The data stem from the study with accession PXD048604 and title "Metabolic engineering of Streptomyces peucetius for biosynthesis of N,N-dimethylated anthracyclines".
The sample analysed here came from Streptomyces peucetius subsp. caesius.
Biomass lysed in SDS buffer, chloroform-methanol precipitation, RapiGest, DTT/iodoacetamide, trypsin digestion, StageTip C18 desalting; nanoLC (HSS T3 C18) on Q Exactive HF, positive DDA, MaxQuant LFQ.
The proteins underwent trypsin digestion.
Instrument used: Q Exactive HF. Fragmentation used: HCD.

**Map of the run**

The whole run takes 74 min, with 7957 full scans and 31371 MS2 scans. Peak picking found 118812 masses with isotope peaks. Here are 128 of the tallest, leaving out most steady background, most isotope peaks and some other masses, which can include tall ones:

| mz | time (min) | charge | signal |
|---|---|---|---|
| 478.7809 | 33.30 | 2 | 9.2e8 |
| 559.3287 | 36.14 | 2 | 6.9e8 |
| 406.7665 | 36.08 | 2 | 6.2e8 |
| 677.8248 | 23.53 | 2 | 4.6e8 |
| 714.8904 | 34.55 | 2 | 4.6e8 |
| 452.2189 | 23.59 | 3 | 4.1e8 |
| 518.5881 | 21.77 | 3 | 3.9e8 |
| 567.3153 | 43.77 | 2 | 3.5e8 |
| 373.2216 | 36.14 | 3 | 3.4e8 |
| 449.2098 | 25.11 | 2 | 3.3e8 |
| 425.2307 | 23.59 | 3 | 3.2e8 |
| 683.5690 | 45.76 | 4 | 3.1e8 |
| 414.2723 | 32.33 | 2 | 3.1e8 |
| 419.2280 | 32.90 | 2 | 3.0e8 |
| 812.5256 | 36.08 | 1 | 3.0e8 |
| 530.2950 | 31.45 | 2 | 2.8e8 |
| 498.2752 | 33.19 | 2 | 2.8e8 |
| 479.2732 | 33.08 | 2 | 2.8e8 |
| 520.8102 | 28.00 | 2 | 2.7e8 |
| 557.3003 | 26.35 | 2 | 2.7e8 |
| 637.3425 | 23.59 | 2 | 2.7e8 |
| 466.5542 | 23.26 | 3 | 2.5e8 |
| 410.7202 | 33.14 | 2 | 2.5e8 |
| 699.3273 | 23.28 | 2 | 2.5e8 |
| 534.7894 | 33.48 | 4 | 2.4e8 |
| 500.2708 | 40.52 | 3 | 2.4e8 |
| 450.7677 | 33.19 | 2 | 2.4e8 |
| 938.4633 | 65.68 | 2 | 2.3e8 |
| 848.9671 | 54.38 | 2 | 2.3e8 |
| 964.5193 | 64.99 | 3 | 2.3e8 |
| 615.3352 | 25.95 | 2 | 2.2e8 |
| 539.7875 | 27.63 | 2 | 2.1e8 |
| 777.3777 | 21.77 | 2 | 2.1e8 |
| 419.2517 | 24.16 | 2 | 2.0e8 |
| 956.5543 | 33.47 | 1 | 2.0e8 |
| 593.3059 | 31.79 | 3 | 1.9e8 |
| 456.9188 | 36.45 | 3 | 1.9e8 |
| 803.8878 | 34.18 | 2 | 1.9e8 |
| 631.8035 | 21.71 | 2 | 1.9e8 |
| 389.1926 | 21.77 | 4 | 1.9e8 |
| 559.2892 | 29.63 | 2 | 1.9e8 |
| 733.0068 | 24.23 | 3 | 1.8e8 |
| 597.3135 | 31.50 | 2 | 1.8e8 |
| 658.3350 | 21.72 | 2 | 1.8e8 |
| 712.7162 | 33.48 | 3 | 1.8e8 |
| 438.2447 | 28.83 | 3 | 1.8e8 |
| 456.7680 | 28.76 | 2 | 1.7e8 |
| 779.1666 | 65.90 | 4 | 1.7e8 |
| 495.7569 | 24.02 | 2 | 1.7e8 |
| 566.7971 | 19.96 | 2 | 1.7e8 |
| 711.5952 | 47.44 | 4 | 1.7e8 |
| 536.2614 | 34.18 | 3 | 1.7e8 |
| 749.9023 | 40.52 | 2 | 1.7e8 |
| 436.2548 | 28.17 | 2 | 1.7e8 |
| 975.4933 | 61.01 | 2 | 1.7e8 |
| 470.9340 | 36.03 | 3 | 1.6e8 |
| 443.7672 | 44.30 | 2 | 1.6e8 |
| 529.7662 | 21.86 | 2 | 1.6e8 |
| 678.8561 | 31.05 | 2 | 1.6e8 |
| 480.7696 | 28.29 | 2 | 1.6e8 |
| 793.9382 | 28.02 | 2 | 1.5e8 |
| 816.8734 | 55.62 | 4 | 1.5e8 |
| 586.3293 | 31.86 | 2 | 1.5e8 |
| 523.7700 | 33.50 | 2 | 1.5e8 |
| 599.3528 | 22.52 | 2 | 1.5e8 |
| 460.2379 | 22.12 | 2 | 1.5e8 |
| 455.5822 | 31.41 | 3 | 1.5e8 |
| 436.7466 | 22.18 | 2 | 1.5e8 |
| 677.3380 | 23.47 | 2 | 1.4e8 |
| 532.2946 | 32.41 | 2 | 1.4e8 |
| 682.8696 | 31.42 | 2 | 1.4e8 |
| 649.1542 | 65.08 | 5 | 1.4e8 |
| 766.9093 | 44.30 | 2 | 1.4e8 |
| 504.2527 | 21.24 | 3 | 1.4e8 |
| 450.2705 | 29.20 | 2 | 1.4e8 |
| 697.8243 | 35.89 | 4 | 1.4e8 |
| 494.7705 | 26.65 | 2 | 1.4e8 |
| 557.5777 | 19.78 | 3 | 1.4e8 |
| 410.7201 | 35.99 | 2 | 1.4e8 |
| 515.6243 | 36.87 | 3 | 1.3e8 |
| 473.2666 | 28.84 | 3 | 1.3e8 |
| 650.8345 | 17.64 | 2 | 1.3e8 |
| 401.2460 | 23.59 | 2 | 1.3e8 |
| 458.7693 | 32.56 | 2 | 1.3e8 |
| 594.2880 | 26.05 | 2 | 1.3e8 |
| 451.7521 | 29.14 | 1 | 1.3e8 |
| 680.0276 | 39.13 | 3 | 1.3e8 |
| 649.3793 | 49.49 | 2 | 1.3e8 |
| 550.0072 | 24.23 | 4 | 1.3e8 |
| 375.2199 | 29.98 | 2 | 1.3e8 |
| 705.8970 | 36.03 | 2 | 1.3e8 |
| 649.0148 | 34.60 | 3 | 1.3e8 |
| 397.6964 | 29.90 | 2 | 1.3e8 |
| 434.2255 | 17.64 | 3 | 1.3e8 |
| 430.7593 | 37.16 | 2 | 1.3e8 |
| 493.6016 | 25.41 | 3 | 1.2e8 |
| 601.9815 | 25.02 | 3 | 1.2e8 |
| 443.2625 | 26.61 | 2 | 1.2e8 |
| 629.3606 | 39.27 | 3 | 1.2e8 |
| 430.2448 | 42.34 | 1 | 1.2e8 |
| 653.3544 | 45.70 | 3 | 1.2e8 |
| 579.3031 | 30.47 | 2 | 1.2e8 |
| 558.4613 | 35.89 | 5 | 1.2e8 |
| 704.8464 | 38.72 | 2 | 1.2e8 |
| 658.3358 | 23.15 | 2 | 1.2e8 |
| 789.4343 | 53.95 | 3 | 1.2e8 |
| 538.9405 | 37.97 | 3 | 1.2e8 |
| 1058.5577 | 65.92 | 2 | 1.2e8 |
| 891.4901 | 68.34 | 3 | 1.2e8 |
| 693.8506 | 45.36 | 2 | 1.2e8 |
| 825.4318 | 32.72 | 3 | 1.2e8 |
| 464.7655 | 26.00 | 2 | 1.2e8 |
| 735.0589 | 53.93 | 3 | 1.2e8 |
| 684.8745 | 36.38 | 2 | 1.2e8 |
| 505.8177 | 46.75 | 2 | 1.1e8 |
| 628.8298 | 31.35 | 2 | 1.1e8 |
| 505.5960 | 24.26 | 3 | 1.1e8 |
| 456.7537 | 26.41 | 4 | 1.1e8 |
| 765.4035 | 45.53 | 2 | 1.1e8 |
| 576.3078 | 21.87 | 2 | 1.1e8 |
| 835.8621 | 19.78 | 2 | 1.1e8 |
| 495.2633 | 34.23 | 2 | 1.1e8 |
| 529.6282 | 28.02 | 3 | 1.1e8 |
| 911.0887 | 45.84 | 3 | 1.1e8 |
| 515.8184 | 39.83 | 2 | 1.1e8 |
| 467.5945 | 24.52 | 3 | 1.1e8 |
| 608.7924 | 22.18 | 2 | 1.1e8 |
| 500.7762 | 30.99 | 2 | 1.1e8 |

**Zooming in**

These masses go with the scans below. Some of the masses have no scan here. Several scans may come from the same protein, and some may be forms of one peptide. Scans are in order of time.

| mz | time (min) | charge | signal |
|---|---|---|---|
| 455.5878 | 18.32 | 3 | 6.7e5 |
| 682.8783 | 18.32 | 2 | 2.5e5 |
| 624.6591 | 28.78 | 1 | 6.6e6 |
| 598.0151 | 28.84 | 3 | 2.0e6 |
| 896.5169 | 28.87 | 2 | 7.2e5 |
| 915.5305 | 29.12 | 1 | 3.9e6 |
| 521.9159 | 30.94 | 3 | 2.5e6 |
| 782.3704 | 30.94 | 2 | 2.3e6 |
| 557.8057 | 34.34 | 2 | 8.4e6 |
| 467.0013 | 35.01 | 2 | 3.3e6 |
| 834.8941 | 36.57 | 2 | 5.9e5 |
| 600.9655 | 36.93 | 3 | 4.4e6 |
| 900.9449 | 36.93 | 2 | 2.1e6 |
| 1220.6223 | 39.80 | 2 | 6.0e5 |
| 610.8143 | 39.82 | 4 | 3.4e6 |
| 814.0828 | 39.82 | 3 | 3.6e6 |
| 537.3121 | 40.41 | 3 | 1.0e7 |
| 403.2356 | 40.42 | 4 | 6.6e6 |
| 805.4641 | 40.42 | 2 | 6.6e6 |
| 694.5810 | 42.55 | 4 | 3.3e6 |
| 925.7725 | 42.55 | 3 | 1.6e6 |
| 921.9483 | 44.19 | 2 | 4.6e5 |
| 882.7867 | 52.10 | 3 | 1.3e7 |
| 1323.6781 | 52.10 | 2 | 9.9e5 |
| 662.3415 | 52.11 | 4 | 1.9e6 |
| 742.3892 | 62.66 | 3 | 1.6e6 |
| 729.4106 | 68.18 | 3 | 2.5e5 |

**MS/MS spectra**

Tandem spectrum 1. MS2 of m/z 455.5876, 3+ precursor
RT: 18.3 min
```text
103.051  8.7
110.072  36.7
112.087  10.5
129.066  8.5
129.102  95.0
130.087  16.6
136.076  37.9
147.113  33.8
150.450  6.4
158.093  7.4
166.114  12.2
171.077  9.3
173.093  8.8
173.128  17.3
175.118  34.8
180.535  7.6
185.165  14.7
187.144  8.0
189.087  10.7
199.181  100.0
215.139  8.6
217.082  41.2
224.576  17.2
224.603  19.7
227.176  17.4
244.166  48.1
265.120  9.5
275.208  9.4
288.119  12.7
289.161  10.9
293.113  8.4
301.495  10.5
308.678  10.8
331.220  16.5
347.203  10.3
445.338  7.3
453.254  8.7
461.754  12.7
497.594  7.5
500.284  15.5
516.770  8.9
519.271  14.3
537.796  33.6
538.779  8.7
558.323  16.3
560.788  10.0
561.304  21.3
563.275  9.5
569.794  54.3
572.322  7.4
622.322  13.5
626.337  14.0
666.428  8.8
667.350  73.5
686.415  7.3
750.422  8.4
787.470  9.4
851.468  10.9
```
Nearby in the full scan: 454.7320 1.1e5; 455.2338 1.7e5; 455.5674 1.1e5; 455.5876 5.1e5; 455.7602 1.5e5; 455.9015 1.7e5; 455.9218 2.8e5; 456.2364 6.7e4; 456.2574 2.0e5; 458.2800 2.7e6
Ions assigned:
y1-H2O 129.10
y1-NH3 130.09
y1 147.11
a2 199.18
b2 227.18
y2 275.21
internal-TDA 288.12
y8²⁺ 461.75
y9²⁺ 519.27
y10-CH4SO²⁺ 537.80
y5-CH4SO 558.32
y10-H2O²⁺ 560.79
y10²⁺ 569.79
y5 622.32
y11²⁺ 626.34
y6 750.42
y7-CH4SO 787.47
y7 851.47
Shortlist:
  IITDATKAEM(ox)KK [almost certain]

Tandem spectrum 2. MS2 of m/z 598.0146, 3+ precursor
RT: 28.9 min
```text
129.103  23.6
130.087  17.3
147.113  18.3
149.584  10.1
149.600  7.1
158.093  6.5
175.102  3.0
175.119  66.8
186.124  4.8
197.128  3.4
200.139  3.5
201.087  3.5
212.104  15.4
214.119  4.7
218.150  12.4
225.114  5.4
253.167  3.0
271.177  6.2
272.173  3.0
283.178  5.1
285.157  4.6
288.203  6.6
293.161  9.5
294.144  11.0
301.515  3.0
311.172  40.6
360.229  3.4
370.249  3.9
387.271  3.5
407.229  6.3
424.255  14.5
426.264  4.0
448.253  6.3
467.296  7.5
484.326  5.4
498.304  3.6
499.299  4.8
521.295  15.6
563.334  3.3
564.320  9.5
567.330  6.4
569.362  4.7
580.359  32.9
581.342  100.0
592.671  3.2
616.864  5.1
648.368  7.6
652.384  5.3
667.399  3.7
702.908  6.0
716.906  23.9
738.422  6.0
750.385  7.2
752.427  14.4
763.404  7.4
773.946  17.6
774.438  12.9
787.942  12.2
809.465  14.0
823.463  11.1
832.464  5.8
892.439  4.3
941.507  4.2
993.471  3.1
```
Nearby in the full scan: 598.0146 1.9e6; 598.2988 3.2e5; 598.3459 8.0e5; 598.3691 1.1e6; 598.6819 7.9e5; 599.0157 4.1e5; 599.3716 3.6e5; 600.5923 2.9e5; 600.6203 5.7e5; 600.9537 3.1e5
Ions assigned:
y1-H2O 129.10
y1-NH3 130.09
y1 147.11
y2-H2O 200.14
internal-AAA 214.12
y2 218.15
y3-H2O 271.18
internal-GQV 285.16
y4 360.23
b8²⁺ 426.26
b5 499.30
b11²⁺ 567.33
b12²⁺ 616.86
b13²⁺ 652.38
b14²⁺ 716.91
b15²⁺ 752.43
y16-H2O²⁺ 773.95
y16-NH3²⁺ 774.44
b16²⁺ 787.94
y17-H2O²⁺ 809.47
b17²⁺ 823.46
y10 941.51
Shortlist:
  RAGLTPVRPGQVAEAAAK [almost certain]

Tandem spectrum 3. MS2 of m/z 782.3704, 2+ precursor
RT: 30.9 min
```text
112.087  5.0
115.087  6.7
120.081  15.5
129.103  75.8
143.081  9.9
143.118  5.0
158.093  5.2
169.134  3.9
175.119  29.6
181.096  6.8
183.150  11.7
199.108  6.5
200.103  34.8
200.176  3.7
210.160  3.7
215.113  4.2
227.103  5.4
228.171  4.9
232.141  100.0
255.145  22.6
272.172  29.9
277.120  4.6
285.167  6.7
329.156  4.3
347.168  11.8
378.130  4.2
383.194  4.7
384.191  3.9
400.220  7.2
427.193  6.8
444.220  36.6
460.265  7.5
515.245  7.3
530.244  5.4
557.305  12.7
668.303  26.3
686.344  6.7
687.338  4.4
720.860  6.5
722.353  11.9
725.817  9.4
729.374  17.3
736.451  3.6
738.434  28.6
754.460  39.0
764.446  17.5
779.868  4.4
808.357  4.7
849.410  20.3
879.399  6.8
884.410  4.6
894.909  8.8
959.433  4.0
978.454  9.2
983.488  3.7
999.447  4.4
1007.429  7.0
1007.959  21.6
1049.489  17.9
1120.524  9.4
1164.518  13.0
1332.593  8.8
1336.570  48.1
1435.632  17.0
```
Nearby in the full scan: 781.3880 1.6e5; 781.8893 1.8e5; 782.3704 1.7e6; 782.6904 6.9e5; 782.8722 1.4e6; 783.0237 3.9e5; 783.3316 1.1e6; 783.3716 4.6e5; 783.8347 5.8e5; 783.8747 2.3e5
Ions assigned:
immonium R-NH3 112.09
y1-NH3 158.09
y1 175.12
a2 200.18
b2-H2O 210.16
y2-NH3 215.11
b2 228.17
y2 232.14
y3-H2O 329.16
y3 347.17
b4-NH3 383.19
b4 400.22
y4-NH3 427.19
y4 444.22
b5 515.25
y5 557.31
y6 686.34
y7 849.41
y8 978.45
b9 1007.43
y9 1049.49
b10 1120.52
y10 1164.52
b12 1332.59
y12 1336.57
y13 1435.63
Shortlist:
  KVGDDAEYELPN(deam)GR [almost certain]

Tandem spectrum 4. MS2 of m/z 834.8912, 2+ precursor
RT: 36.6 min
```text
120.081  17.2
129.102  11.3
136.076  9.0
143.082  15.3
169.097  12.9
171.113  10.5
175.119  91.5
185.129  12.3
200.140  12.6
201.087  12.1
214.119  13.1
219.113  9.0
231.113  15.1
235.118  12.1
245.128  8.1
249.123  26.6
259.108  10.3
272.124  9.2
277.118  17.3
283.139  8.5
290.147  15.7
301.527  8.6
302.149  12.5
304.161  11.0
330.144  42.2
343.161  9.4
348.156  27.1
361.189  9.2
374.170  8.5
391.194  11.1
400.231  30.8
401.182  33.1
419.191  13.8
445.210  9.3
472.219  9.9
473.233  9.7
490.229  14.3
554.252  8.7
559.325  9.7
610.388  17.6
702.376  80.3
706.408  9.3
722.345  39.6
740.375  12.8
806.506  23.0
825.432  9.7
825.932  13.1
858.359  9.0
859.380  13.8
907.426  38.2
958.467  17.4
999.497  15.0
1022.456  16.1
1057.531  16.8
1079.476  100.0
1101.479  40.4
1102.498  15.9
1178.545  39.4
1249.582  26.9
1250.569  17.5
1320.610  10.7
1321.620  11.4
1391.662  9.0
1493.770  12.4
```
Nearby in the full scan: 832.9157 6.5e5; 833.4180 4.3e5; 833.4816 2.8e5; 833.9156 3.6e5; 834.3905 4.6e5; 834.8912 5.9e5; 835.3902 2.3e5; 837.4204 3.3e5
Ions assigned:
immonium F 120.08
immonium Y 136.08
internal-AA 143.08
internal-PA 169.10
internal-AV 171.11
y1 175.12
internal-AAA 214.12
internal-FA 219.11
a2 249.12
b2-H2O 259.11
internal-VGD 272.12
b2 277.12
internal-ANP 283.14
y2 290.15
b3-H2O 330.14
internal-AVGD 343.16
b3 348.16
internal-FAAA 361.19
y3-NH3 374.17
y3 391.19
b4-H2O 401.18
b4 419.19
y8-H2O²⁺ 445.21
b5-H2O 472.22
b5 490.23
y4 554.25
y6 722.35
y8 907.43
y9 1022.46
y10 1079.48
y11 1178.55
y12 1249.58
y13 1320.61
y13 iso1 1321.62
y14 1391.66
Shortlist:
  EFAAAVGDANPAYTDR selected as M+1 [almost certain]

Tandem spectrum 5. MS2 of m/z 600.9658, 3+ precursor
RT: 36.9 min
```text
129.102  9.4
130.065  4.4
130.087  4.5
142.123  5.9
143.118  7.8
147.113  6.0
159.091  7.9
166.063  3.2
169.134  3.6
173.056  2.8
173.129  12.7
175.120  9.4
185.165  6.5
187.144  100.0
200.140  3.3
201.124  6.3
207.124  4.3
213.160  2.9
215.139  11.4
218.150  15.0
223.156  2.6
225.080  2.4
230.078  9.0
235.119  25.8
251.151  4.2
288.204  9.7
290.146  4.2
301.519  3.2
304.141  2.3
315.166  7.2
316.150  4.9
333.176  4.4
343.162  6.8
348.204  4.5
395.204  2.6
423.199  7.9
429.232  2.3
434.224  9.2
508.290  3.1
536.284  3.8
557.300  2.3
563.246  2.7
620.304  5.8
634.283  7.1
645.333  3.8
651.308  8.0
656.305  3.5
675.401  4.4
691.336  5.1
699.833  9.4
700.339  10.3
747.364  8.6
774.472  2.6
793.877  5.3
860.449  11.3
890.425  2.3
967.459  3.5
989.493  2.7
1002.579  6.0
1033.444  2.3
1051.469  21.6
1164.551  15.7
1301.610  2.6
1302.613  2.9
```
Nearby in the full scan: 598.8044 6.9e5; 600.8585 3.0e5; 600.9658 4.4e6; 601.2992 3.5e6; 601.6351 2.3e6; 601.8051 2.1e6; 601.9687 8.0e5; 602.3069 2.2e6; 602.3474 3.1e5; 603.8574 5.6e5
Ions assigned:
y1-H2O 129.10
y1-NH3 130.09
y1 147.11
immonium W 159.09
a2 187.14
y2-H2O 200.14
y2-NH3 201.12
internal-PH-CO 207.12
b2 215.14
y2 218.15
internal-HL-CO 223.16
internal-PH 235.12
internal-HL 251.15
y3-H2O 315.17
y3-NH3 316.15
y3 333.18
internal-PHL 348.20
internal-HLGS 395.20
internal-TSPH 423.20
y4 434.22
y5 620.30
y12²⁺ 651.31
y6 691.34
y13²⁺ 699.83
y13²⁺ iso1 700.34
y15²⁺ 793.88
y10-H2O 1033.44
y10 1051.47
y11 1164.55
y12 1301.61
y12 iso1 1302.61
Shortlist:
  TITSPHLGSSEAWTDAK [almost certain]

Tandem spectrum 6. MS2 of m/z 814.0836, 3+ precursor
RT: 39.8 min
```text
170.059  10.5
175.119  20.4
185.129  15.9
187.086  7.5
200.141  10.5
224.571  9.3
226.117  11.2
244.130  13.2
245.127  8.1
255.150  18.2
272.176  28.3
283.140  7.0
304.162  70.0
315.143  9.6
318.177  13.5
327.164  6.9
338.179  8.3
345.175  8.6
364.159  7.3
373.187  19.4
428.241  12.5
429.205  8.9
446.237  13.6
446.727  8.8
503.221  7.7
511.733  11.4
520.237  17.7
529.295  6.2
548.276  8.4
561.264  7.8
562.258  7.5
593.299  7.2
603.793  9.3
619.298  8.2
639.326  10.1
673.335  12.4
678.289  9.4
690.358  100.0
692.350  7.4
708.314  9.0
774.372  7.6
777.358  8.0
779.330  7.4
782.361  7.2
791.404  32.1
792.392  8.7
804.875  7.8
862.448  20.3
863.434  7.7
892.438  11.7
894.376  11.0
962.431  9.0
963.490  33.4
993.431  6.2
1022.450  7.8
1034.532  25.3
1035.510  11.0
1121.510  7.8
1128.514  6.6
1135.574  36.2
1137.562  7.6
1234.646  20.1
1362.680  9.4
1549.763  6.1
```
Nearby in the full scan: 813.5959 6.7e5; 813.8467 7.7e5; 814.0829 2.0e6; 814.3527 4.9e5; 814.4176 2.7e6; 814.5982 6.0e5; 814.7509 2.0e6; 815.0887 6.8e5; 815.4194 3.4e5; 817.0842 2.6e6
Ions assigned:
b2 185.13
y2-NH3 244.13
internal-PF 245.13
internal-WQ 315.14
y3 318.18
internal-KDT-H2O 327.16
internal-KDT 345.18
internal-PEH 364.16
internal-PFQ 373.19
y4-NH3 429.21
y4 446.24
b8²⁺ 446.73
b5 529.30
y5 593.30
b10²⁺ 603.79
y6-NH3 673.34
y6 690.36
y7-NH3 774.37
y7 791.40
y8 862.45
b8 892.44
y9 963.49
y10 1034.53
y11 1135.57
y12 1234.65
y13 1362.68
Shortlist:
  AIKDTPEHWQVTATATPFQGNK [almost certain]

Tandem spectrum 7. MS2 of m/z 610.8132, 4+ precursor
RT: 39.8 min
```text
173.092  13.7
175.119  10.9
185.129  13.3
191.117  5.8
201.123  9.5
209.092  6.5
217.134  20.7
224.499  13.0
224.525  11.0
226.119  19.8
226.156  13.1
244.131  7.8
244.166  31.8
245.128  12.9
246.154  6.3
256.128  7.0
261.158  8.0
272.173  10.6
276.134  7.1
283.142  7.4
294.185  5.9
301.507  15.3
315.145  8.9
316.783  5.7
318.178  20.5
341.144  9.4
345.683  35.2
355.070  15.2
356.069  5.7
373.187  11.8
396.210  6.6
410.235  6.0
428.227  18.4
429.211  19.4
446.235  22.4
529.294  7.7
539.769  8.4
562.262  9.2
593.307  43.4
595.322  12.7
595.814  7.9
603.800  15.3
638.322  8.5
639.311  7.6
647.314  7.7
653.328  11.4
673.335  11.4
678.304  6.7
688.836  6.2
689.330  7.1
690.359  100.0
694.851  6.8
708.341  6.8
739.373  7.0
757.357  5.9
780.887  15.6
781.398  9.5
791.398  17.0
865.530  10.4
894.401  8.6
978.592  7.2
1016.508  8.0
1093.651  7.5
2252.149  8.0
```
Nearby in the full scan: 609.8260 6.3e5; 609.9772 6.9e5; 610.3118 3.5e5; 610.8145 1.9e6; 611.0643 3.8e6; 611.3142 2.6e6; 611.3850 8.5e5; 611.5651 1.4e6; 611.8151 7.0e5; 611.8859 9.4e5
The same neutral mass as scan 6, at another charge and at about the same time. Recurring here: that scan's b2, b5, b10²⁺, y3, y4, y5, y6 and y7.
Ions assigned:
internal-TA 173.09
b2 185.13
internal-VT 201.12
internal-PF-CO 217.13
y2-NH3 244.13
internal-PF 245.13
y2 261.16
internal-FQ 276.13
internal-WQ 315.15
y3 318.18
y6²⁺ 345.68
internal-PFQ 373.19
y7²⁺ 396.21
b4-H2O 410.24
y4-H2O 428.23
y4-NH3 429.21
y4 446.24
b5 529.29
b9²⁺ 539.77
y5 593.31
b10²⁺ 603.80
b11²⁺ 653.33
y6-NH3 673.34
internal-PEHWQ 678.30
y6 690.36
b12-H2O²⁺ 694.85
b13²⁺ 739.37
b14-H2O²⁺ 780.89
b14-NH3²⁺ 781.40
y7 791.40
y10-H2O 1016.51
Shortlist:
  AIKDTPEHWQVTATATPFQGNK [almost certain]

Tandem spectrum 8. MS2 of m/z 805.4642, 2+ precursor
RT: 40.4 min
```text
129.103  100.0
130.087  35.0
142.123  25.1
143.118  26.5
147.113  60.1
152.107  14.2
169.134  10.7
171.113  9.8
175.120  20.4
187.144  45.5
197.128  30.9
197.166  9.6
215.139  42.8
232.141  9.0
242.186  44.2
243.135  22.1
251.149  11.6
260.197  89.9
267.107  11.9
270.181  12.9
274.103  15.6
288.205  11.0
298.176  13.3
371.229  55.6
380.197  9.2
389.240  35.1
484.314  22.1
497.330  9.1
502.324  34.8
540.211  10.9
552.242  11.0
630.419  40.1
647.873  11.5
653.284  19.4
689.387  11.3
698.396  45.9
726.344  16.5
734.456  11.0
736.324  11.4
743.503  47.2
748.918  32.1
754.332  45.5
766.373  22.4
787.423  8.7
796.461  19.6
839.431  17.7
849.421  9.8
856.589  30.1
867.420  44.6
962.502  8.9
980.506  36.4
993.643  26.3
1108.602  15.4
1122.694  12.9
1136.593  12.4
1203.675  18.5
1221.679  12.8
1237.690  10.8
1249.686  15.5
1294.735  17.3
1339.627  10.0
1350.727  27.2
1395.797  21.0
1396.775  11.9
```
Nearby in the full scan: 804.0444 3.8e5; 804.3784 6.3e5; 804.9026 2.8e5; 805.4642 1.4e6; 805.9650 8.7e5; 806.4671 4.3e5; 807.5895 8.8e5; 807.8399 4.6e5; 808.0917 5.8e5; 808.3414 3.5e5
Ions assigned:
y1-H2O 129.10
y1-NH3 130.09
y1 147.11
a2 187.14
b2-H2O 197.13
b2 215.14
y2-H2O 242.19
internal-IE 243.14
internal-HI 251.15
y2 260.20
internal-EH 267.11
internal-TGD 274.10
b3-H2O 298.18
y3-H2O 371.23
y3 389.24
y4-H2O 484.31
y8²⁺ 497.33
y4 502.32
y5 630.42
y11²⁺ 647.87
y12-H2O²⁺ 689.39
y12²⁺ 698.40
a7 726.34
b7-H2O 736.32
y6 743.50
y13²⁺ 748.92
b7 754.33
precursor-H2O²⁺ 796.46
a8 839.43
y7 856.59
b8 867.42
b9-H2O 962.50
b9 980.51
y8 993.64
b10 1108.60
y9 1122.69
b11-H2O 1203.68
b11 1221.68
y11 1294.74
b12 1350.73
y12 1395.80
Shortlist:
  LTTGDEHIIKIELK [almost certain]

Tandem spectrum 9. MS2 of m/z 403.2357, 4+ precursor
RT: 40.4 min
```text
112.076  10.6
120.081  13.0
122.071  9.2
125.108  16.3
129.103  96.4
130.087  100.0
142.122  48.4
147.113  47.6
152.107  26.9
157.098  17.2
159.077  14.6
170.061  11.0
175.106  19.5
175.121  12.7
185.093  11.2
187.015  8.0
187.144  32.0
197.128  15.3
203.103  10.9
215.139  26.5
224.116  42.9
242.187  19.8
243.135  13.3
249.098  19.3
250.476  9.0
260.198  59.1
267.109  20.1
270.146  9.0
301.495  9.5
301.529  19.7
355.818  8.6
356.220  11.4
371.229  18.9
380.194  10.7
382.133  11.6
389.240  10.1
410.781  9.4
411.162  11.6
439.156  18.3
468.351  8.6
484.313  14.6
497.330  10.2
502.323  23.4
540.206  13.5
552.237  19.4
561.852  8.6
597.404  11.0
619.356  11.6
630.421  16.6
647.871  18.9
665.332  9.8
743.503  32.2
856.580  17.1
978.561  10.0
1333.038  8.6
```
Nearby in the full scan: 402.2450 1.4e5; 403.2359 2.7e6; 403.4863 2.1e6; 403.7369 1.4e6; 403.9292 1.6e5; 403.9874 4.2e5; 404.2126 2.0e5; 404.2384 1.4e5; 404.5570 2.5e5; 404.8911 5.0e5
Same neutral mass as scan 8, at another charge and at about the same time. The peaks in common include scan 8's y2, y3, y4, y5, y6, y7, y8²⁺ and y11²⁺.
Ions assigned:
y1-H2O 129.10
y1-NH3 130.09
y1 147.11
internal-TG 159.08
internal-TT-CO 175.11
internal-TT-H2O 185.09
a2 187.14
b2-H2O 197.13
internal-TT 203.10
b2 215.14
y2-H2O 242.19
internal-IE 243.14
internal-EH-H2O 249.10
y2 260.20
internal-EH 267.11
internal-IEL 356.22
y3-H2O 371.23
internal-EHI 380.19
internal-DEH 382.13
y3 389.24
internal-GDEH 439.16
internal-IIKI 468.35
y4-H2O 484.31
y8²⁺ 497.33
y4 502.32
y9²⁺ 561.85
y10²⁺ 619.36
y5 630.42
y11²⁺ 647.87
y6 743.50
y7 856.58
Shortlist:
  LTTGDEHIIKIELK [almost certain]

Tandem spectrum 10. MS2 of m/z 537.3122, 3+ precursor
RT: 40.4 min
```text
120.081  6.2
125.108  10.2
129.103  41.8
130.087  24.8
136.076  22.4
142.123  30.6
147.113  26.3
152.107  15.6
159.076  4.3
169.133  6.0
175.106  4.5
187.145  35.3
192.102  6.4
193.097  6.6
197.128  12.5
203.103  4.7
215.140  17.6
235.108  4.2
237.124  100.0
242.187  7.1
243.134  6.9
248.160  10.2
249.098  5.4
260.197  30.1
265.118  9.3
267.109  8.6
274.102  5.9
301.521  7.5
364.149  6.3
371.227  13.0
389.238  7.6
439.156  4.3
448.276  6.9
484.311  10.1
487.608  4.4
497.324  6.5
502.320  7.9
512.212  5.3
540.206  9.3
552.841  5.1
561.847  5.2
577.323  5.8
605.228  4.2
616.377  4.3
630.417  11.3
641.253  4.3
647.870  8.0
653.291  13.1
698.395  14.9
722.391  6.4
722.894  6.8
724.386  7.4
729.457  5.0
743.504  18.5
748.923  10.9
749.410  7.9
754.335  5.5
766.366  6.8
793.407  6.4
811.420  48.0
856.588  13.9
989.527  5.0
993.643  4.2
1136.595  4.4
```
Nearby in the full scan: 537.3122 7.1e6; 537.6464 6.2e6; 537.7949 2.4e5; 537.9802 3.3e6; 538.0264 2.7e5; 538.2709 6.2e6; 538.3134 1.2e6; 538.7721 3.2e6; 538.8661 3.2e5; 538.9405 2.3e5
The same neutral mass as scan 8, at another charge and at about the same time. The peaks in common include scan 8's y5, y6, y7, y8, y8²⁺, y11²⁺, y12²⁺ and y13²⁺.
Ions assigned:
y1-H2O 129.10
y1-NH3 130.09
y1 147.11
a2 187.15
b2-H2O 197.13
b2 215.14
y2-H2O 242.19
y2 260.20
internal-TGD 274.10
y3-H2O 371.23
y3 389.24
internal-GDEH 439.16
y4-H2O 484.31
y8²⁺ 497.32
y4 502.32
y9-H2O²⁺ 552.84
y9²⁺ 561.85
y5 630.42
y11²⁺ 647.87
y12²⁺ 698.40
y6 743.50
y13²⁺ 748.92
b7 754.34
y7 856.59
y8 993.64
Shortlist:
  LTTGDEHIIKIELK [almost certain]

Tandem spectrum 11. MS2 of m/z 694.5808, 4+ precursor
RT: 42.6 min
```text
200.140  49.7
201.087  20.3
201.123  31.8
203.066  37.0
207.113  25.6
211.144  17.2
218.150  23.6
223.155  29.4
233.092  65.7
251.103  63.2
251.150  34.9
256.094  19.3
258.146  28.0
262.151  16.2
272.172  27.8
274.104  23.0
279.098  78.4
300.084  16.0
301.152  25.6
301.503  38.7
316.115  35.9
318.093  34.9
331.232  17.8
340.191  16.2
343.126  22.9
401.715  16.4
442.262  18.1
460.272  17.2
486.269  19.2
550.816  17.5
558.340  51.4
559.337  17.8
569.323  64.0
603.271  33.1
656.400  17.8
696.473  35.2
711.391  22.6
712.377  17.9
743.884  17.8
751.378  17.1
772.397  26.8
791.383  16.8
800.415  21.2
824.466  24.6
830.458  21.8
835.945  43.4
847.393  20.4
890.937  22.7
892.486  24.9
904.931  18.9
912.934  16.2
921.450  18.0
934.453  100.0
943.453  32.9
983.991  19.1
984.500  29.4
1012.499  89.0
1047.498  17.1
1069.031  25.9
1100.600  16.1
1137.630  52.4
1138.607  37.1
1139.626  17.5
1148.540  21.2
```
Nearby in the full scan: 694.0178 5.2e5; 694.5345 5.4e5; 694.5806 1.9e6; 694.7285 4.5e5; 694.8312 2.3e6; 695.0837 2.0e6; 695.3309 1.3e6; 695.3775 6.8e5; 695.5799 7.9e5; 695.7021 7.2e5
Ions assigned:
y2-H2O 200.14
y2-NH3 201.12
y2 218.15
a2 251.10
internal-SDA-H2O 256.09
internal-SLG 258.15
internal-SDA 274.10
b2 279.10
internal-DSD-H2O 300.08
internal-DSD 318.09
y3 331.23
y4-H2O 442.26
y4 460.27
y15²⁺ 890.94
y16²⁺ 934.45
y17²⁺ 983.99
y17²⁺ iso1 984.50
y18²⁺ 1012.50
y19²⁺ 1069.03
Shortlist:
  YDSDASLGVSAEQRAEESYEKEIAK [highly likely]

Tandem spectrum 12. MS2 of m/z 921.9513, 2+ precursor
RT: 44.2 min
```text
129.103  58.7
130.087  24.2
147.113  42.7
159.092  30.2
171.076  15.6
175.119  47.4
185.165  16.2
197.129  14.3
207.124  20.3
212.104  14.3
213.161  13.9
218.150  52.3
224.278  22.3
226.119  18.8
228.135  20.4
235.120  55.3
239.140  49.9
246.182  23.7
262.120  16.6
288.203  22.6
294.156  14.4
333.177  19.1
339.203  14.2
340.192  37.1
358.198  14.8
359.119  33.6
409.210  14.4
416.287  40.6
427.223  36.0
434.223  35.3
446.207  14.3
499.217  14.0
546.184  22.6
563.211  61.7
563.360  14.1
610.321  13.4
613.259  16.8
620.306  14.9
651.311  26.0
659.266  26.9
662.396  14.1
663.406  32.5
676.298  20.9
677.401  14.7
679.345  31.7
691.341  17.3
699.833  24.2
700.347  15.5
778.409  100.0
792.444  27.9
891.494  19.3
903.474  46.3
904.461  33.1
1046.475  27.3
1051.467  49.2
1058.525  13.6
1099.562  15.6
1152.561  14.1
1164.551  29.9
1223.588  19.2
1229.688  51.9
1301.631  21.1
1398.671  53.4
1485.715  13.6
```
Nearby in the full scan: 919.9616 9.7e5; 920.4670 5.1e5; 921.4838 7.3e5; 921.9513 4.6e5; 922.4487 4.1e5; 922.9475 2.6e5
Relative to scan 5, this peptide measures about 42.01 Da heavier. Shared peaks include that scan's y4, y5, y6, y10, y11, y12, y12²⁺ and y13²⁺.
Ions assigned:
y1-H2O 129.10
y1-NH3 130.09
y1 147.11
immonium W 159.09
y2 218.15
b2-H2O 239.14
y3 333.18
b3-H2O 340.19
b3 358.20
b4-H2O 427.22
y4 434.22
y5 620.31
y12²⁺ 651.31
b6 679.35
y6 691.34
y13²⁺ 699.83
y10 1051.47
b11 1152.56
y11 1164.55
b12 1223.59
y12 1301.63
y13 1398.67
y14 1485.72
Shortlist:
  (ac)-TITSPHLGSSEAWTDAK [almost certain]

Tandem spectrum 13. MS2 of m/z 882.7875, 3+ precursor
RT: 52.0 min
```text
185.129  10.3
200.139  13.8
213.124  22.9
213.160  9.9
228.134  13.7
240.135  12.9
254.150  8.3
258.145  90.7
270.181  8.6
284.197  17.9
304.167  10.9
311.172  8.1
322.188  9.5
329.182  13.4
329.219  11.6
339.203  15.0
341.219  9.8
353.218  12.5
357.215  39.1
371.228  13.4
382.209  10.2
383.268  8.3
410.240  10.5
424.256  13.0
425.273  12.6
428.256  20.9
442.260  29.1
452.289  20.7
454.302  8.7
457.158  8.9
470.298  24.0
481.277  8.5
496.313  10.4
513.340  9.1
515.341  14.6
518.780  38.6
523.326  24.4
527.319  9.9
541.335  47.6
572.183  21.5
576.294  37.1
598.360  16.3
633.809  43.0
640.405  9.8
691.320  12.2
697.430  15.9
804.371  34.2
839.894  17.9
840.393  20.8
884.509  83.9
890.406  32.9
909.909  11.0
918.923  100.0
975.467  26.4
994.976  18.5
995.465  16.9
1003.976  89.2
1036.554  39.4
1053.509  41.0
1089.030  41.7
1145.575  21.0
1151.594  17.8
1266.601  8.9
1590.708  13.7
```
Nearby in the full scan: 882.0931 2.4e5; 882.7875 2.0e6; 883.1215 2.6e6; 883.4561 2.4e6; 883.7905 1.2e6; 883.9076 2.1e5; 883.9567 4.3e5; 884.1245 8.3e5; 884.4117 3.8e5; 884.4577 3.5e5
Ions assigned:
internal-LA 185.13
internal-VL 213.16
internal-AVG 228.13
b3-H2O 240.14
b3 258.15
internal-AVV 270.18
internal-VLA 284.20
internal-GLGT 329.18
a4 329.22
b4-H2O 339.20
internal-LAVG 341.22
b4 357.22
internal-AVVL 383.27
b5-H2O 452.29
internal-PEDD 457.16
b5 470.30
a6 513.34
y4 515.34
y9²⁺ 518.78
b6-H2O 523.33
b6 541.34
internal-PEDDD 572.18
y10²⁺ 576.29
y11²⁺ 633.81
b7 640.41
y12²⁺ 691.32
b8 697.43
y14²⁺ 804.37
y15²⁺ 839.89
y15²⁺ iso1 840.39
y16²⁺ 890.41
y17-H2O²⁺ 909.91
y17²⁺ 918.92
y18²⁺ 975.47
y19-H2O²⁺ 994.98
y19-NH3²⁺ 995.47
y19²⁺ 1003.98
y9 1036.55
y20²⁺ 1053.51
y21²⁺ 1089.03
y22²⁺ 1145.58
y10 1151.59
y11 1266.60
y14-NH3 1590.71
Shortlist:
  SAVVLAVGLGTAPEDDDAYGTEALRR [almost certain]

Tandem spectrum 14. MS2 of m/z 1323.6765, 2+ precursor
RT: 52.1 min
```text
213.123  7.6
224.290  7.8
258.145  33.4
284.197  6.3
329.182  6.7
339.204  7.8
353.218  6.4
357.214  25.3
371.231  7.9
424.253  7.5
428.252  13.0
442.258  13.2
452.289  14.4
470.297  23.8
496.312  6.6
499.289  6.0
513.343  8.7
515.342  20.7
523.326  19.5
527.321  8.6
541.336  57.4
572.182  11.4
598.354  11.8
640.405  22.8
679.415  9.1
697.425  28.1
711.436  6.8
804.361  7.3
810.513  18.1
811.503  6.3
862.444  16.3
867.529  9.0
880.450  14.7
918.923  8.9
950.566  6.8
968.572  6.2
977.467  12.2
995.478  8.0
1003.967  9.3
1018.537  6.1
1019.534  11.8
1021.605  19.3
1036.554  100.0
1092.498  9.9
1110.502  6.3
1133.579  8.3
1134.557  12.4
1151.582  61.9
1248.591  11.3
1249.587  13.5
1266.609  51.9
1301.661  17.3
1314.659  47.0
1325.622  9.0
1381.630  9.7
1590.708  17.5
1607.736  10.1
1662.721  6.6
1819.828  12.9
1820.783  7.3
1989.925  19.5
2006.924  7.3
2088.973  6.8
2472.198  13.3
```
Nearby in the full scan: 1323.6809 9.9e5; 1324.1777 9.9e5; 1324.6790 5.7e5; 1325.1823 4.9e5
Same neutral mass as scan 13, at another charge and at about the same time. Recurring here: scan 13's b8, y4, y9, y10, y11, y14²⁺, y17²⁺ and y19²⁺.
Ions assigned:
b3 258.15
internal-VLA 284.20
internal-GLGT 329.18
b4-H2O 339.20
b4 357.21
b5-H2O 452.29
b5 470.30
a6 513.34
y4 515.34
b6-H2O 523.33
b6 541.34
internal-PEDDD 572.18
b7 640.41
b8-H2O 679.42
b8 697.43
y14²⁺ 804.36
b9 810.51
b10 867.53
y17²⁺ 918.92
b11-H2O 950.57
b11 968.57
y19²⁺ 1003.97
y9-H2O 1018.54
y9-NH3 1019.53
b12-H2O 1021.61
y9 1036.55
y10-H2O 1133.58
y10-NH3 1134.56
y10 1151.58
y11-H2O 1248.59
y11-NH3 1249.59
y11 1266.61
precursor-H2O²⁺ 1314.66
y12 1381.63
y14-NH3 1590.71
y14 1607.74
y17-NH3 1819.83
y19-NH3 1989.93
y19 2006.92
y20-NH3 2088.97
Shortlist:
  SAVVLAVGLGTAPEDDDAYGTEALRR [almost certain]

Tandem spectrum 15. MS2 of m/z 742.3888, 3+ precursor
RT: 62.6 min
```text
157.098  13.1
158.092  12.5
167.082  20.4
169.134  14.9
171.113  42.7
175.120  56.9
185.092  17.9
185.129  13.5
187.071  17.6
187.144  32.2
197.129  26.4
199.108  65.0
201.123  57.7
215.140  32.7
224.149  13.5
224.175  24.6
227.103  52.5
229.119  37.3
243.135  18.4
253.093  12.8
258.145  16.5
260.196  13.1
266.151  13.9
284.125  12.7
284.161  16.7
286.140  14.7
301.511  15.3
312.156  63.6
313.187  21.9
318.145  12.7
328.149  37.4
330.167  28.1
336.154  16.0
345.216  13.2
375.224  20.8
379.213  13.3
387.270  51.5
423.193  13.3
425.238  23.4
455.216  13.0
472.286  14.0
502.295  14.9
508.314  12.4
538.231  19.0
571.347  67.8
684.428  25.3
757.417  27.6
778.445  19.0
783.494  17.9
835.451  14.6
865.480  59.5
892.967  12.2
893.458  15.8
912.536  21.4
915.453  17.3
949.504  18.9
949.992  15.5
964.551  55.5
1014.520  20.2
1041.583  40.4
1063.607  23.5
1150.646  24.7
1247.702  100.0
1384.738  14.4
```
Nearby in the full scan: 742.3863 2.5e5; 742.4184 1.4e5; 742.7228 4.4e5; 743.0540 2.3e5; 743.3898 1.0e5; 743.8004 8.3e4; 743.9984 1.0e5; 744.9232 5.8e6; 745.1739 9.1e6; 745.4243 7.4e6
Ions assigned:
y1-NH3 158.09
a2 171.11
y1 175.12
b2 199.11
y4-NH3²⁺ 243.14
internal-PSV-H2O 266.15
internal-PSV 284.16
internal-IDG 286.14
b3 328.15
y3 387.27
internal-PEID 455.22
y4 502.30
y6 778.45
y15²⁺ 835.45
y7 865.48
y16²⁺ 892.97
y17²⁺ 949.50
y8 964.55
y9 1063.61
y10 1150.65
y11 1247.70
y12 1384.74
Shortlist:
  TPEIDGIDHPSVVSYLDVLR [almost certain]
Looks chimeric with: DITIEEVLPVVEK [z=2] - b2 229.12, b3 330.17, y3 375.22, y5 571.35, y6 684.43, y7 783.49, y8 912.54, y9 1041.58

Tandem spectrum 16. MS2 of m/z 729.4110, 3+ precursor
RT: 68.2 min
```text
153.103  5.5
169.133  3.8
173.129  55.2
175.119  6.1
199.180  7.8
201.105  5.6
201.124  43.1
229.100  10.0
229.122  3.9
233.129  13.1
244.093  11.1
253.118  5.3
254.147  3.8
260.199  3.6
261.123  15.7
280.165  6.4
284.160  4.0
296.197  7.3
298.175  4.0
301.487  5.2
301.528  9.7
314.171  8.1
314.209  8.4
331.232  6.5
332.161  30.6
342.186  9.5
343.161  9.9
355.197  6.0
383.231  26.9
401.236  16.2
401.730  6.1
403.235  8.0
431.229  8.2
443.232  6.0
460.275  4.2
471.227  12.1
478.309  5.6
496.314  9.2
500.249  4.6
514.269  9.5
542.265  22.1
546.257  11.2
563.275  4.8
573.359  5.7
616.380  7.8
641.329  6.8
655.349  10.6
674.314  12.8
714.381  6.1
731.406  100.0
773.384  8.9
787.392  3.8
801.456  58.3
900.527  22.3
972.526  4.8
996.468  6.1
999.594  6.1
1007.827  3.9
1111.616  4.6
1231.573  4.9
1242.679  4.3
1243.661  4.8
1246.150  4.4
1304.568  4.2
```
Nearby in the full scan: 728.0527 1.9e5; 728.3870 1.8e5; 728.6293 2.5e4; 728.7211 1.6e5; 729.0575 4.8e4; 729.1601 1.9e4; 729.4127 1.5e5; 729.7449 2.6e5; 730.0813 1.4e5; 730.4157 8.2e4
Ions assigned:
a2 173.13
b2 201.12
y2 260.20
internal-SIP-H2O 280.17
b3-H2O 296.20
internal-SIP 298.18
internal-LEA 314.17
b3 314.21
y3 331.23
internal-PYA 332.16
internal-PML 342.19
internal-VDQ 343.16
b4-H2O 383.23
b4 401.24
internal-PYAV 431.23
y4 460.28
internal-PMLE 471.23
b5-H2O 496.31
internal-PMLEA 542.27
internal-PYAVD 546.26
y5 573.36
internal-PMLEAI 655.35
internal-PYAVDQ 674.31
y7 801.46
y8 900.53
y9 999.59
y11 1242.68
Shortlist:
  TVLSIPYAVDQVVPMLEAIK [almost certain]

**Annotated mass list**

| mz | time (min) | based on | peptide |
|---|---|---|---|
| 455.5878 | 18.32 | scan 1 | IITDATKAEM(ox)KK |
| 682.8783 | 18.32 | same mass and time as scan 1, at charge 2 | IITDATKAEM(ox)KK |
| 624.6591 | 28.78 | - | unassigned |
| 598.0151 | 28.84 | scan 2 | RAGLTPVRPGQVAEAAAK |
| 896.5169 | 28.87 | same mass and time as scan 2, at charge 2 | RAGLTPVRPGQVAEAAAK |
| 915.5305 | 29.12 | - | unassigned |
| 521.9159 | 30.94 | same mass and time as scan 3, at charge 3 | KVGDDAEYELPN(deam)GR |
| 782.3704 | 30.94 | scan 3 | KVGDDAEYELPN(deam)GR |
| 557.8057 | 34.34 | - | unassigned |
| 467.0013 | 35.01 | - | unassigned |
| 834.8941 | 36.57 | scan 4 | EFAAAVGDANPAYTDR selected as M+1 |
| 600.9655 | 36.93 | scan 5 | TITSPHLGSSEAWTDAK |
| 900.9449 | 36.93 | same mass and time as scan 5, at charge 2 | TITSPHLGSSEAWTDAK |
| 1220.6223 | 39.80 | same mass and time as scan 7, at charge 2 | AIKDTPEHWQVTATATPFQGNK |
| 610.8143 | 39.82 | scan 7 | AIKDTPEHWQVTATATPFQGNK |
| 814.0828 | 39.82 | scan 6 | AIKDTPEHWQVTATATPFQGNK |
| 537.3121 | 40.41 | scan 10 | LTTGDEHIIKIELK |
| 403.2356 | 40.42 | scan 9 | LTTGDEHIIKIELK |
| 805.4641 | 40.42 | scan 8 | LTTGDEHIIKIELK |
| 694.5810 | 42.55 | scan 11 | YDSDASLGVSAEQRAEESYEKEIAK |
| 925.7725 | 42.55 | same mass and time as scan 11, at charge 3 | YDSDASLGVSAEQRAEESYEKEIAK |
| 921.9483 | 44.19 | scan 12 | (ac)-TITSPHLGSSEAWTDAK |
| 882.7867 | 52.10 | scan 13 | SAVVLAVGLGTAPEDDDAYGTEALRR |
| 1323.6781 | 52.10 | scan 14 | SAVVLAVGLGTAPEDDDAYGTEALRR |
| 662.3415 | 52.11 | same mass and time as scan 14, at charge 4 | SAVVLAVGLGTAPEDDDAYGTEALRR |
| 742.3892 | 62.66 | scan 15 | TPEIDGIDHPSVVSYLDVLR |
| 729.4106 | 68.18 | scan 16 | TVLSIPYAVDQVVPMLEAIK |